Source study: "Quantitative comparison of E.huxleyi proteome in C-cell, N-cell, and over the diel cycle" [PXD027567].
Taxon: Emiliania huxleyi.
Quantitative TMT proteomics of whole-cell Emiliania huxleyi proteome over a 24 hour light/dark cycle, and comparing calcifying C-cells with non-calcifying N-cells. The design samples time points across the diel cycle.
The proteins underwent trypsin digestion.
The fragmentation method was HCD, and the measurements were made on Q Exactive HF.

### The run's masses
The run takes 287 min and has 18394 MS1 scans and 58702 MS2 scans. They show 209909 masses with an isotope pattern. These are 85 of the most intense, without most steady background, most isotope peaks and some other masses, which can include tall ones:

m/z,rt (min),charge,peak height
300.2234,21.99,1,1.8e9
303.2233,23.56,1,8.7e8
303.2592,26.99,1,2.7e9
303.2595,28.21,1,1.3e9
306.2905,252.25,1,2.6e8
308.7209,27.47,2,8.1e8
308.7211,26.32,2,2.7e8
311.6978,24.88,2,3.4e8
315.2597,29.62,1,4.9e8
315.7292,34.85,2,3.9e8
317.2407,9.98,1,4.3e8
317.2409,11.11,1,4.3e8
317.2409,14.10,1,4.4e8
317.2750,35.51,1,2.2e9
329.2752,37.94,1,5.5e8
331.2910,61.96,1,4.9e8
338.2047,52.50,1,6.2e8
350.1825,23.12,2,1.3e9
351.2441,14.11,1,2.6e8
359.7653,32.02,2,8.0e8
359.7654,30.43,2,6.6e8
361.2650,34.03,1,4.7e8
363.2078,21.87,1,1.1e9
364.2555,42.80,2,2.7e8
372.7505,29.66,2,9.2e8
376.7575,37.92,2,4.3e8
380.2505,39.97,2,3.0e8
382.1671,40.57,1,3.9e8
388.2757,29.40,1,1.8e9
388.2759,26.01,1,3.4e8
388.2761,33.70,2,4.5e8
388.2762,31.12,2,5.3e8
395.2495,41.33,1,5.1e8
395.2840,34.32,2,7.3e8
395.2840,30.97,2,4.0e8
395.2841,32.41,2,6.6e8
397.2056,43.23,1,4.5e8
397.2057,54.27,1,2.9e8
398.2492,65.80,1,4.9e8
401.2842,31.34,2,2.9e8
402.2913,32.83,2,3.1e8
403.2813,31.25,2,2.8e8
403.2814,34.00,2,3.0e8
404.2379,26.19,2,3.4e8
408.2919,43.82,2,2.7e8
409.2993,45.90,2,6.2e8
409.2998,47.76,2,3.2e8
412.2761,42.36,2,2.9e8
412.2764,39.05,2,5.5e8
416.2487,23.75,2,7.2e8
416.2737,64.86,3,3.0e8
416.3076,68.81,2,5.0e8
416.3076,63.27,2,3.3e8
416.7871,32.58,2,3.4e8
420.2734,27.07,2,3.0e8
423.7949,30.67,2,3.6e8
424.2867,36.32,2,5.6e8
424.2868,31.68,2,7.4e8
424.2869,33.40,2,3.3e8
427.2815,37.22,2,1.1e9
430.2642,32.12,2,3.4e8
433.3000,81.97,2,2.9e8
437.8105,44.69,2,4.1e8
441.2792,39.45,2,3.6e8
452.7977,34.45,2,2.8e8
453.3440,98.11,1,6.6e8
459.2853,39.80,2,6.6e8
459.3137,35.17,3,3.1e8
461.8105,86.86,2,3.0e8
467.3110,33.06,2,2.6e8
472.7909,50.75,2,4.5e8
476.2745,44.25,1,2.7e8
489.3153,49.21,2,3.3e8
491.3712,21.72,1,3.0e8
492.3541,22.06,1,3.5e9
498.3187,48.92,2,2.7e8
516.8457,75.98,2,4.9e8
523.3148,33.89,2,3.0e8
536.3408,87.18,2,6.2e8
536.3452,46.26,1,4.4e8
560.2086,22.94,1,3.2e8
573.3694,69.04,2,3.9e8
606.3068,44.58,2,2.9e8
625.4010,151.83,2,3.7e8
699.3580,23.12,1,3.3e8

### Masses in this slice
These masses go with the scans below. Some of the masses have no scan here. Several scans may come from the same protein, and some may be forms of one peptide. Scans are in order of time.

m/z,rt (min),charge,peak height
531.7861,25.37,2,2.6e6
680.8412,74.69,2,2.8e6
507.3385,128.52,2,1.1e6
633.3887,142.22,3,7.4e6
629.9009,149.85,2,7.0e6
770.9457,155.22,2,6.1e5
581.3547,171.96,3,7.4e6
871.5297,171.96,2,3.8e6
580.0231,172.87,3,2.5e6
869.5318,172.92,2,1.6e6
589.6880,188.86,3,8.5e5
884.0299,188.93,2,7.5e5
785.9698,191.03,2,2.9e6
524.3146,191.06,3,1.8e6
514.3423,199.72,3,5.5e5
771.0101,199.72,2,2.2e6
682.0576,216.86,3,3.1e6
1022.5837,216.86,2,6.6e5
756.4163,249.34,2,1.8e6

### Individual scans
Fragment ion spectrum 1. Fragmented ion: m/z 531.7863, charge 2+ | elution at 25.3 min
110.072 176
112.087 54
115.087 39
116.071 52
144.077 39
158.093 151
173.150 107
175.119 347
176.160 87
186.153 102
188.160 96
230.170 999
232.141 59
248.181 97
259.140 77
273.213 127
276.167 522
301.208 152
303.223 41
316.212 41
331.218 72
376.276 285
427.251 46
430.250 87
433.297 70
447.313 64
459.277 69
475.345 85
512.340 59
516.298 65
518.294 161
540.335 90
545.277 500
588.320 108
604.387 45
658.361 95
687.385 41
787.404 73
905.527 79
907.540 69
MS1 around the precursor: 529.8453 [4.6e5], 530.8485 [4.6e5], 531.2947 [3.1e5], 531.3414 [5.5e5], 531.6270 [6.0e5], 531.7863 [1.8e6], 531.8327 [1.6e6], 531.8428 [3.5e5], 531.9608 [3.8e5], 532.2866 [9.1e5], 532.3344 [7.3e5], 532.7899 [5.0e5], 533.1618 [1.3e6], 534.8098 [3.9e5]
Best candidate: [TMT6plex]-AEDIETR
ID confidence: 99%
Annotation:
y1: 175.119
y2: 276.167
y4: 518.294
b1: 301.208
b2: 430.250
b3: 545.277
b4: 658.361
b5: 787.404
y1-17: 158.093
y2-17: 259.140
a1: 273.213
immonium R-17: 112.087
intact tag: 230.170

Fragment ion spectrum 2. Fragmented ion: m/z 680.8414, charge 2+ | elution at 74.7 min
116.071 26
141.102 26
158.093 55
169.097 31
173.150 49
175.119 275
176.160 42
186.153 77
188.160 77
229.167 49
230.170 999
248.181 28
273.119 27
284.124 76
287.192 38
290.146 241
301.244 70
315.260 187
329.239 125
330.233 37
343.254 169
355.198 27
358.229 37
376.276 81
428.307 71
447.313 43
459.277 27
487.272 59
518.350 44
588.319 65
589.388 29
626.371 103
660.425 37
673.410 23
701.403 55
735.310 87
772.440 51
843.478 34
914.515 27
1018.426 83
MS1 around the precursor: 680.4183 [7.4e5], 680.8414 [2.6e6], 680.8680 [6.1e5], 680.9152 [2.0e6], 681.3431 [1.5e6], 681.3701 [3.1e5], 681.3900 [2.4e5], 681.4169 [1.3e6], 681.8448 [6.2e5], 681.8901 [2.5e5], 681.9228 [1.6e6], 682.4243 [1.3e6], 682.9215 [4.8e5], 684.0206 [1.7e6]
Best candidate: [TMT6plex]-LPADVC[Carbamidomethyl]ADDR
ID confidence: 90%
Annotation:
y1: 175.119
y2: 290.146
y6: 735.310
y9: 1018.426
b1: 343.254
b4: 626.371
y1-17: 158.093
y2-17: 273.119
a1: 315.260
int(PAD): 284.124
intact tag: 230.170
Apparently also in the isolation window: [TMT6plex]-GAETLAAAAK[TMT6plex], charge 2, m/z 680.91; its peaks: b2 358.229, y1 376.276, y2 447.313, b3 487.272, y3 518.350, b4 588.319, y4 589.388, y5 660.425, b5 701.403, b6 772.440, b7 843.478, b8 914.515

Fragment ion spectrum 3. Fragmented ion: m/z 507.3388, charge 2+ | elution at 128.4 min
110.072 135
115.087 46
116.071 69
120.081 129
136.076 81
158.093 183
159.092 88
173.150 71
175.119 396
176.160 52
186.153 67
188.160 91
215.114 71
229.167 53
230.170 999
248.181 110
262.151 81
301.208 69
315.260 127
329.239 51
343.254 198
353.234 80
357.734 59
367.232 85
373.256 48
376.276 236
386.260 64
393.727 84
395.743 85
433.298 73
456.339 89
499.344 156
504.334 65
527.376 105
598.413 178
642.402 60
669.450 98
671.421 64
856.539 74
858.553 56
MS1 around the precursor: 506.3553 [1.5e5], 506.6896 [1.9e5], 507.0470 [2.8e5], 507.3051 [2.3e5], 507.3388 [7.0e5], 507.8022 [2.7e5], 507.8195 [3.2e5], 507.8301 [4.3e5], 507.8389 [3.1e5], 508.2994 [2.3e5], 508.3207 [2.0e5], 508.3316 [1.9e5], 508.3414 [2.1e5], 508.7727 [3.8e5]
Best candidate: [TMT6plex]-LIAAALGR
ID confidence: 85%
Annotation:
y1: 175.119
y7: 671.421
b1: 343.254
b2: 456.339
b3: 527.376
b4: 598.413
b5: 669.450
y1-17: 158.093
y2-17: 215.114
a1: 315.260
intact tag: 230.170

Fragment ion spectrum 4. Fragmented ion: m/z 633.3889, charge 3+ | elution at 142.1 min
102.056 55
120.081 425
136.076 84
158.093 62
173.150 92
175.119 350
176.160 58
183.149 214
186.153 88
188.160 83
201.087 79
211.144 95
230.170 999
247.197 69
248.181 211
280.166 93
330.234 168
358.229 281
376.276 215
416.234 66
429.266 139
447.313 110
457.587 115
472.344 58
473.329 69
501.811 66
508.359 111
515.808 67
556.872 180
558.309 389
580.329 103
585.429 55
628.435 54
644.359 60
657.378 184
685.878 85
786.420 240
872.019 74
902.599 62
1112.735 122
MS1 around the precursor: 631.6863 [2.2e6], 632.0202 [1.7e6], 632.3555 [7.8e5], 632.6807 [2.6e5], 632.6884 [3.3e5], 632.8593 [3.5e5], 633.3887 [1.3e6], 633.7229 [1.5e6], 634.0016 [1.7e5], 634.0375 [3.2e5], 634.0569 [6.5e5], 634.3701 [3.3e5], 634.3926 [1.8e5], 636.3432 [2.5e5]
Best candidate: [TMT6plex]-QAEVEPLSAVLK[TMT6plex]R
ID confidence: 99%
Annotation:
y1: 175.119
y6: 902.599
y8: 1112.735
y8^2: 556.872
b1: 358.229
b2: 429.266
b3: 558.309
b4: 657.378
b5: 786.420
y1-17: 158.093
y3-17: 628.435
a1: 330.234
immonium E: 102.056
intact tag: 230.170

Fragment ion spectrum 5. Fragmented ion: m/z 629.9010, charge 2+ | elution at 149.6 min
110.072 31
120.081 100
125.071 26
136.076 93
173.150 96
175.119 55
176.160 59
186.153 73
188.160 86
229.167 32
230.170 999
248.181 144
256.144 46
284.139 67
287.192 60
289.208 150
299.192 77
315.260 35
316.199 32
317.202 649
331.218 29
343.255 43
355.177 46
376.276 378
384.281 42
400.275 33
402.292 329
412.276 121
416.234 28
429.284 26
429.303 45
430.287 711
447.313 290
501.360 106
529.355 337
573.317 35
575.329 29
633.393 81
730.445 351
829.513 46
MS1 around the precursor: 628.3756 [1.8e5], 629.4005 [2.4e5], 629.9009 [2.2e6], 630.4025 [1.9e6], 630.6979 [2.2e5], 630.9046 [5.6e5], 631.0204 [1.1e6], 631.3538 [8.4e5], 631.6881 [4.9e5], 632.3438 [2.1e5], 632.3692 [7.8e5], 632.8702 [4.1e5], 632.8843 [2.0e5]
Best candidate: [TMT6plex]-SIVPWAK[TMT6plex]
ID confidence: 99%
Annotation:
y1: 376.276
y2: 447.313
y3: 633.393
y4: 730.445
y5: 829.513
b1: 317.202
b2: 430.287
b3: 529.355
y2-18: 429.303
b2-18: 412.276
a1: 289.208
a2: 402.292
a3: 501.360
int(PW-28): 256.144
int(PW): 284.139
int(PWA): 355.177
intact tag: 230.170

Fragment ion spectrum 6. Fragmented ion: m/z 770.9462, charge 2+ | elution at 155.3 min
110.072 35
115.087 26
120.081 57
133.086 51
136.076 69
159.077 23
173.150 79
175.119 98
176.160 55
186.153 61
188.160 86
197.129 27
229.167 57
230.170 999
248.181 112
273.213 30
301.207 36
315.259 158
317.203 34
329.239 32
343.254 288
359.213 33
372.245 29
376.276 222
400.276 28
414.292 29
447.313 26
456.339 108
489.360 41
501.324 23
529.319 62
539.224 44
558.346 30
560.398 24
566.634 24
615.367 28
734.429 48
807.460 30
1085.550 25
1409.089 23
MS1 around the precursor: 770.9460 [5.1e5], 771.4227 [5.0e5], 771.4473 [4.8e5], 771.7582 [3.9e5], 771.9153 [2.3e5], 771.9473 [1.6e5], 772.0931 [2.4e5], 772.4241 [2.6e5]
Best candidate: [TMT6plex]-LLYDC[Carbamidomethyl]SALK[TMT6plex]
ID confidence: 99%
Annotation:
y1: 376.276
y2: 489.360
y3: 560.398
y5: 807.460
y7: 1085.550
b1: 343.254
b2: 456.339
b4: 734.429
a1: 315.259
immonium Y: 136.076
intact tag: 230.170

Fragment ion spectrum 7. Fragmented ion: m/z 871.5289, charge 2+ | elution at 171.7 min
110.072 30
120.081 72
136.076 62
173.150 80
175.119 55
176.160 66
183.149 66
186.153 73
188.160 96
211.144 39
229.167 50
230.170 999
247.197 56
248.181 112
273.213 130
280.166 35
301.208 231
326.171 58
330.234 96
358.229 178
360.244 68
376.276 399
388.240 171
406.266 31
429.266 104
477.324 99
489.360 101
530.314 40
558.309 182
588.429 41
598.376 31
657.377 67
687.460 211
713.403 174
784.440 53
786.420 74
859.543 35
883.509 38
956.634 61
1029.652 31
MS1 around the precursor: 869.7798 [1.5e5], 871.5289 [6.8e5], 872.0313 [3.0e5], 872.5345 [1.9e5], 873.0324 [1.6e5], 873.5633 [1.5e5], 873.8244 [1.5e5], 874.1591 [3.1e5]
Relative to scan 4, the neutral mass is about 156.10 Da lighter. Recurring here: that scan's b1, b2, b3, b4 and b5. Shifted by that mass: scan 4's y8 to 956.634 (y7 here).
Best candidate: [TMT6plex]-QAEVEPLSAVLK[TMT6plex]
ID confidence: 99%
Annotation:
y1: 376.276
y2: 489.360
y3: 588.429
y7: 956.634
b1: 358.229
b2: 429.266
b3: 558.309
b4: 657.377
b5: 786.420
a1: 330.234
a3: 530.314
int(VEP): 326.171
intact tag: 230.170

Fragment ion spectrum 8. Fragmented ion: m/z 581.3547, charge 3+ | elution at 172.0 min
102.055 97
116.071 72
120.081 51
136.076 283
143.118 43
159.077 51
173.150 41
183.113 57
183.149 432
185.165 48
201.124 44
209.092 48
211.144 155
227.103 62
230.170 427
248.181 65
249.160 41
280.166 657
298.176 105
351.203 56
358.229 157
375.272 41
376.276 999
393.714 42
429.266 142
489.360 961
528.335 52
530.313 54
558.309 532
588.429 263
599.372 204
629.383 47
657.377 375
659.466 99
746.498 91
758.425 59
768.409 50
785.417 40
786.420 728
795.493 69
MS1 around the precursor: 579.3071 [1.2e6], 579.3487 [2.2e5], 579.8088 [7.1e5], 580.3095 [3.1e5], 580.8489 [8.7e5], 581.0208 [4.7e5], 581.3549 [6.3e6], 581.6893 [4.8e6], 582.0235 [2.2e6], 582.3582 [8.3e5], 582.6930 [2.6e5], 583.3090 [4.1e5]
Same neutral mass as scan 7, at another charge and at about the same time. Recurring here: that scan's b1, b2, b3, b4, b5, y1, y2 and y3.
Best candidate: [TMT6plex]-QAEVEPLSAVLK[TMT6plex]
ID confidence: 99%
Annotation:
y1: 376.276
y2: 489.360
y3: 588.429
y4: 659.466
y5: 746.498
b1: 358.229
b2: 429.266
b3: 558.309
b4: 657.377
b5: 786.420
b5-18: 768.409
a3: 530.313
a4: 629.383
a5: 758.425
int(SA): 159.077
int(LS-18): 183.113
int(PL-28): 183.149
int(LS): 201.124
int(EP-18): 209.092
int(PL): 211.144
int(EP): 227.103
int(PLS-18): 280.166
int(PLS): 298.176
immonium E: 102.055
intact tag: 230.170

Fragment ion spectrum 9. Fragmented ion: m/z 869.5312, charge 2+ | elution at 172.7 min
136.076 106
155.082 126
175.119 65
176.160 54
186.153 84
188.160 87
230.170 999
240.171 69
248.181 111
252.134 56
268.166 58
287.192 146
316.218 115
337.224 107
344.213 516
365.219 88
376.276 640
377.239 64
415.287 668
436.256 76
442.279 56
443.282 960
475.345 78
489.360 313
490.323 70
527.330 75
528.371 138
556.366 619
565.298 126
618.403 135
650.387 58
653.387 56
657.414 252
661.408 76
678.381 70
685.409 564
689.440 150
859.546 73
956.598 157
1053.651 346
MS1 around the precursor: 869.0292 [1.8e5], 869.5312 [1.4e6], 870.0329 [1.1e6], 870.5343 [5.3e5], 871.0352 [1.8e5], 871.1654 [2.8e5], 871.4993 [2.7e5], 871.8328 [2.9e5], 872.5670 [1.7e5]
Best candidate: [TMT6plex]-GGVLEPPGIAEIK[TMT6plex]
ID confidence: 99%
Annotation:
y1: 376.276
y2: 489.360
y3: 618.403
y4: 689.440
y6: 859.546
y7: 956.598
y8: 1053.651
y8^2: 527.330
b1: 287.192
b2: 344.213
b3: 443.282
b4: 556.366
b5: 685.409
a2: 316.218
a3: 415.287
a4: 528.371
a5: 657.414
int(PG): 155.082
int(PPG): 252.134
int(PGI): 268.166
int(PPGI): 365.219
int(PPGIA): 436.256
int(PPGIAE): 565.298
intact tag: 230.170

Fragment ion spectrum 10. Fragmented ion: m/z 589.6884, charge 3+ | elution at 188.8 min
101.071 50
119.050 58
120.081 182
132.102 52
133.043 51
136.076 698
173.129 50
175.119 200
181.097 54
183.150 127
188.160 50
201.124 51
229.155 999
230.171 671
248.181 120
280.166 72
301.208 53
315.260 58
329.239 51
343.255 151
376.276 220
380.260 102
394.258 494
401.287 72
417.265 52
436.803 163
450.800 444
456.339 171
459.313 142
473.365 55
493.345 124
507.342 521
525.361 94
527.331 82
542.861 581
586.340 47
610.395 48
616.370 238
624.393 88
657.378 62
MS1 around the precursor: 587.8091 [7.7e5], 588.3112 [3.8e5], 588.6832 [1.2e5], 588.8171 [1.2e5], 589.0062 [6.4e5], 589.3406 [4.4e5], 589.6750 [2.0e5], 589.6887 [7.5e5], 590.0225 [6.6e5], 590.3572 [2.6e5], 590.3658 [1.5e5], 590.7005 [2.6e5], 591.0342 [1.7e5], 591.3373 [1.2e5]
Best candidate: [TMT6plex]-K[TMT6plex]AELLAYYQPL
ID confidence: 99%
Annotation:
y1: 132.102
y2: 229.155
b3^2: 394.258
b4^2: 450.800
b5^2: 507.342
b6^2: 542.861
b7^2: 624.393
immonium Q: 101.071
immonium Y: 136.076
intact tag: 230.171

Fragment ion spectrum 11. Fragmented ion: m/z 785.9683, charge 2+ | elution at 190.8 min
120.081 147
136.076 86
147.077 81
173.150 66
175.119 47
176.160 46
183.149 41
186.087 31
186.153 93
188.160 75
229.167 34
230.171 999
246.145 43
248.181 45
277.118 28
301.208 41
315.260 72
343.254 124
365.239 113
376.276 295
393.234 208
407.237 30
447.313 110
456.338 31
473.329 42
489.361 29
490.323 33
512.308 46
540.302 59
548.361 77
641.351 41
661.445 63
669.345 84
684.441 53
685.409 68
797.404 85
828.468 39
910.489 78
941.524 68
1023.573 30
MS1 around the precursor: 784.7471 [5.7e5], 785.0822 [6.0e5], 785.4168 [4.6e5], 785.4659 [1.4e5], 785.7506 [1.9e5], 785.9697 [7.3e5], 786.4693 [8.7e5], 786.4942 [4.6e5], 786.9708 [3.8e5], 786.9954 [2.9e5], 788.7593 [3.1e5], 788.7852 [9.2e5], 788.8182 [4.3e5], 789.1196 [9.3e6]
Best candidate: [TMT6plex]-YFEQLLTAK[TMT6plex]
ID confidence: 99%
Annotation:
y1: 376.276
y2: 447.313
y3: 548.361
y4: 661.445
b1: 393.234
b2: 540.302
b3: 669.345
b4: 797.404
b5: 910.489
b6: 1023.573
a1: 365.239
a2: 512.308
a3: 641.351
int(FE): 277.118
immonium F: 120.081
immonium Y: 136.076
intact tag: 230.171

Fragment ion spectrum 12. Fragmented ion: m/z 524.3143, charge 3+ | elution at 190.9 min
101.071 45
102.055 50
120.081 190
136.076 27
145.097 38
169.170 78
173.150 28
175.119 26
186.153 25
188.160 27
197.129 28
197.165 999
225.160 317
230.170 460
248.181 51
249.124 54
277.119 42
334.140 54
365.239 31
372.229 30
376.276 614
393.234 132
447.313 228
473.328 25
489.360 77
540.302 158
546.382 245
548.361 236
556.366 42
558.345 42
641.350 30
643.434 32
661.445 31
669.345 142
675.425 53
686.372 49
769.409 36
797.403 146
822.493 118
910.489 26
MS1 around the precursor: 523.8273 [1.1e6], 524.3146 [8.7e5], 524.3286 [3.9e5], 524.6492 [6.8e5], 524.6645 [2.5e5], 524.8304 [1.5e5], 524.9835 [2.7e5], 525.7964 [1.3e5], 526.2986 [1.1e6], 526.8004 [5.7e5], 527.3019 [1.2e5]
Same neutral mass as scan 11, in a different charge state and at about the same time. The peaks in common include scan 11's b2, b3, b4, b5, y1, y2, y3 and y4.
Best candidate: [TMT6plex]-YFEQLLTAK[TMT6plex]
ID confidence: 99%
Annotation:
y1: 376.276
y2: 447.313
y3: 548.361
y4: 661.445
b1: 393.234
b2: 540.302
b3: 669.345
b4: 797.403
b5: 910.489
y4-18: 643.434
a1: 365.239
a3: 641.350
a4: 769.409
immonium Q: 101.071
immonium E: 102.055
immonium F: 120.081
immonium Y: 136.076
intact tag: 230.170

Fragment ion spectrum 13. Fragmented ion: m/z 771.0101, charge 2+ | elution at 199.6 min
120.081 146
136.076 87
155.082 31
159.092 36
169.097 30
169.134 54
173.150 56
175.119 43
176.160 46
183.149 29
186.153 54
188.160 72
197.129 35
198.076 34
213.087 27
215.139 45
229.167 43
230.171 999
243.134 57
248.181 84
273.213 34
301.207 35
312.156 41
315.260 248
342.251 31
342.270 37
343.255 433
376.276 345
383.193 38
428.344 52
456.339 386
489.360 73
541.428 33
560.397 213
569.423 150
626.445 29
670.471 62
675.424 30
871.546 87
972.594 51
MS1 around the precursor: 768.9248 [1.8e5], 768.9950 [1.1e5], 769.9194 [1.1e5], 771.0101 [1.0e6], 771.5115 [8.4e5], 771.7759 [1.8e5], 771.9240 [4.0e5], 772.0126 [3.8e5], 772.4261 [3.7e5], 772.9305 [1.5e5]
Best candidate: [TMT6plex]-ILITPVDALK[TMT6plex]
ID confidence: 99%
Annotation:
y1: 376.276
y2: 489.360
y3: 560.397
y4: 675.424
y6: 871.546
y7: 972.594
b1: 343.255
b2: 456.339
b3: 569.423
b4: 670.471
a1: 315.260
a2: 428.344
a3: 541.428
int(PV-28): 169.134
int(PV): 197.129
int(IT): 215.139
int(PVD): 312.156
int(PVDA): 383.193
intact tag: 230.171

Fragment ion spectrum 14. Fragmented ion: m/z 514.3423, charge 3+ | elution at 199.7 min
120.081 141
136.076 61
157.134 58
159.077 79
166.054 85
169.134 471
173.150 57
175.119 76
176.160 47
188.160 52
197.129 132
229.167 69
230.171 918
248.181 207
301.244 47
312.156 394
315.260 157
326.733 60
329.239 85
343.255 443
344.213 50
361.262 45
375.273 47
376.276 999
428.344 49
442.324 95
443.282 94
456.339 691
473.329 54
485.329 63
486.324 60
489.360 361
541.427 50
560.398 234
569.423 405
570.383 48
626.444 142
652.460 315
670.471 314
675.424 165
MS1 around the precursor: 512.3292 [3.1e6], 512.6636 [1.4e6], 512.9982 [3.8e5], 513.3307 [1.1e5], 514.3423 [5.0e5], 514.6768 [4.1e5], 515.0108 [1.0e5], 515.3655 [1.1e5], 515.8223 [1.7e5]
The same neutral mass as scan 13, in a different charge state and at about the same time. Recurring here: that scan's b1, b2, b3, b4, y1, y2, y3 and y4.
Best candidate: [TMT6plex]-ILITPVDALK[TMT6plex]
ID confidence: 99%
Annotation:
y1: 376.276
y2: 489.360
y3: 560.398
y4: 675.424
b1: 343.255
b2: 456.339
b3: 569.423
b4: 670.471
b4-18: 652.460
a1: 315.260
a2: 428.344
a3: 541.427
int(PV-28): 169.134
int(PV): 197.129
int(PVD): 312.156
intact tag: 230.171

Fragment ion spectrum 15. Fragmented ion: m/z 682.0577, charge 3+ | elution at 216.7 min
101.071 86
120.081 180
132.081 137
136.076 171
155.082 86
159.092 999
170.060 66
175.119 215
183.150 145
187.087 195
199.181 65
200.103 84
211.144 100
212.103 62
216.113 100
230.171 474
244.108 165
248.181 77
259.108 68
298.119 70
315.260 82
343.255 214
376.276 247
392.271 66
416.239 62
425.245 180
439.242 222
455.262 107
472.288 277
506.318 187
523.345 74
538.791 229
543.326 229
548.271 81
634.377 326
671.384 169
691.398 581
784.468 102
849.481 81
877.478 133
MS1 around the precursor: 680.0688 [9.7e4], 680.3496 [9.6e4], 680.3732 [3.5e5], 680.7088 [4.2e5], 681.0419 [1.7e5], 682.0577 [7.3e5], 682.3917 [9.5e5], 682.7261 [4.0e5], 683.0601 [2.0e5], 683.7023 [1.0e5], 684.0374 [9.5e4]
Best candidate: [TMT6plex]-LYQGWQAALLQAPLSR
ID confidence: 99%
Annotation:
y1: 175.119
y4: 472.288
y5: 543.326
y6: 671.384
y7: 784.468
b1: 343.255
b2: 506.318
b3: 634.377
b4: 691.398
b5: 877.478
y4-17: 455.262
a1: 315.260
a5: 849.481
int(PL-28): 183.150
int(QA): 200.103
int(PL): 211.144
int(GW-28): 216.113
int(GW): 244.108
immonium Q: 101.071
immonium Y: 136.076
immonium W: 159.092
intact tag: 230.171

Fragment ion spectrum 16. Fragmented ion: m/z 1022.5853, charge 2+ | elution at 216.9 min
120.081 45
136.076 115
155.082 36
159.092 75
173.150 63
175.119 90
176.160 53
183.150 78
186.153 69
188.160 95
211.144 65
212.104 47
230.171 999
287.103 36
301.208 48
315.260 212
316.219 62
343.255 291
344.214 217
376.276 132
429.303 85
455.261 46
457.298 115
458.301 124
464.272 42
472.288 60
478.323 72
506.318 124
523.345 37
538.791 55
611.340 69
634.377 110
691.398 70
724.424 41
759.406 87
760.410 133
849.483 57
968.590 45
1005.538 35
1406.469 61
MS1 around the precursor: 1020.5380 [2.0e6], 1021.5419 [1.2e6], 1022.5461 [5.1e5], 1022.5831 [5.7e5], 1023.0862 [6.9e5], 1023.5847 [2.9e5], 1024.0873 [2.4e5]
Same neutral mass as scan 15, in a different charge state and at about the same time. The peaks in common include scan 15's b1, b2, b3, b4, y1 and y4.
Best candidate: [TMT6plex]-LYQGWQAALLQAPLSR
ID confidence: 99%
Annotation:
y1: 175.119
y4: 472.288
y9: 968.590
b1: 343.255
b2: 506.318
b3: 634.377
b4: 691.398
b6: 1005.538
y4-17: 455.261
a1: 315.260
a2: 478.323
immonium Y: 136.076
immonium W: 159.092
intact tag: 230.171

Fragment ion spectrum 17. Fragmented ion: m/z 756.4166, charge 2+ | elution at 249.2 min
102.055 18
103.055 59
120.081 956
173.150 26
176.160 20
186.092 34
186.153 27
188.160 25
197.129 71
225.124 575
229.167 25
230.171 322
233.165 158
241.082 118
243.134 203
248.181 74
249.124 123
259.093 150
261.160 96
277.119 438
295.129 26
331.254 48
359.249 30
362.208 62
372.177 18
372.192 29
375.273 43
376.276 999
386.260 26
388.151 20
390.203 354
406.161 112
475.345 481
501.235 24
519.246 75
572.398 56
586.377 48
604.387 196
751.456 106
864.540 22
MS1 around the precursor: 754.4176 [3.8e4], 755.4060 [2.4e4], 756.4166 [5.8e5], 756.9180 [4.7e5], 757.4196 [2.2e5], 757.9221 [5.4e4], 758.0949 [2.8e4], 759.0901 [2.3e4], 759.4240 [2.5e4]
Best candidate: [Acetyl]-SLFEELFEVK[TMT6plex]
ID confidence: 99%
Annotation:
y1: 376.276
y2: 475.345
y3: 604.387
y4: 751.456
y5: 864.540
b2: 243.134
b3: 390.203
b4: 519.246
y1-17: 359.249
y3-18: 586.377
b2-18: 225.124
b3-18: 372.192
b4-18: 501.235
a1: 102.055
a3: 362.208
int(LF-28): 233.165
int(EE-18): 241.082
int(FE-28): 249.124
int(EE): 259.093
int(LF): 261.160
int(FE): 277.119
int(EEL): 372.177
int(FEE-18): 388.151
int(FEE): 406.161
immonium F: 120.081
intact tag: 230.171

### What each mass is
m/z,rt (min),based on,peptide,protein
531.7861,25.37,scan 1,[TMT6plex]-AEDIETR,Acetyl-CoA carboxylase (A0A7S3S6L0)
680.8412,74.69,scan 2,[TMT6plex]-LPADVC[Carbamidomethyl]ADDR,Acetyl-CoA carboxylase (A0A7S3S6L0)
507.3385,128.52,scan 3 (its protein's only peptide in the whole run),[TMT6plex]-LIAAALGR,Ribosome assembly factor mrt4 (R1E3R3) (rests on one peptide)
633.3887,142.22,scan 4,[TMT6plex]-QAEVEPLSAVLK[TMT6plex]R,Uncharacterized protein (R1EJJ4)
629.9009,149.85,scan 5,[TMT6plex]-SIVPWAK[TMT6plex],Acetyl-CoA carboxylase (A0A7S3S6L0)
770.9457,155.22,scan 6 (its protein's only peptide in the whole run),[TMT6plex]-LLYDC[Carbamidomethyl]SALK[TMT6plex],NAD(P)-binding domain-containing protein (R1CRS8) (rests on one peptide)
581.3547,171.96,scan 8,[TMT6plex]-QAEVEPLSAVLK[TMT6plex],Uncharacterized protein (R1EJJ4)
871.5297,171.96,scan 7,[TMT6plex]-QAEVEPLSAVLK[TMT6plex],Uncharacterized protein (R1EJJ4)
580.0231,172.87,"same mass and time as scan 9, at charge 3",[TMT6plex]-GGVLEPPGIAEIK[TMT6plex],Acetyl-CoA carboxylase (A0A7S3S6L0)
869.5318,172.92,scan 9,[TMT6plex]-GGVLEPPGIAEIK[TMT6plex],Acetyl-CoA carboxylase (A0A7S3S6L0)
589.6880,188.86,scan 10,[TMT6plex]-K[TMT6plex]AELLAYYQPL,Acetyl-CoA carboxylase (A0A7S3S6L0)
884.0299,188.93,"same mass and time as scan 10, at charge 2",[TMT6plex]-K[TMT6plex]AELLAYYQPL,Acetyl-CoA carboxylase (A0A7S3S6L0)
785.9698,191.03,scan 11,[TMT6plex]-YFEQLLTAK[TMT6plex],Uncharacterized protein (R1EJJ4)
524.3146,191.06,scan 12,[TMT6plex]-YFEQLLTAK[TMT6plex],Uncharacterized protein (R1EJJ4)
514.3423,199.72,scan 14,[TMT6plex]-ILITPVDALK[TMT6plex],Uncharacterized protein (R1EJJ4)
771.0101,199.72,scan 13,[TMT6plex]-ILITPVDALK[TMT6plex],Uncharacterized protein (R1EJJ4)
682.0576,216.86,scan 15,[TMT6plex]-LYQGWQAALLQAPLSR,Uncharacterized protein (R1EJJ4)
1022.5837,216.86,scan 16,[TMT6plex]-LYQGWQAALLQAPLSR,Uncharacterized protein (R1EJJ4)
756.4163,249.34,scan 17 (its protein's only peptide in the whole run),[Acetyl]-SLFEELFEVK[TMT6plex],"DNA-directed RNA polymerases I, II, and III subunit RPABC3 (R1DM14) (rests on one peptide)"

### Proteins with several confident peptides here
- Scans 1, 2, 5, 9 and 10: 5 peptides of Acetyl-CoA carboxylase (EHUX00137_LOCUS14817, A0A7S3S6L0). These scans cover residues 2015-2027, 2058-2075, 2097-2103 and 2144-2153 of its 2165 residues.
- Scans 4, 7, 8, 11, 12, 13, 14, 15 and 16: 5 peptides of Uncharacterized protein (EMIHUDRAFT_457279, R1EJJ4). These scans cover residues 4-16, 72-87, 125-134 and 200-208 of its 216 residues.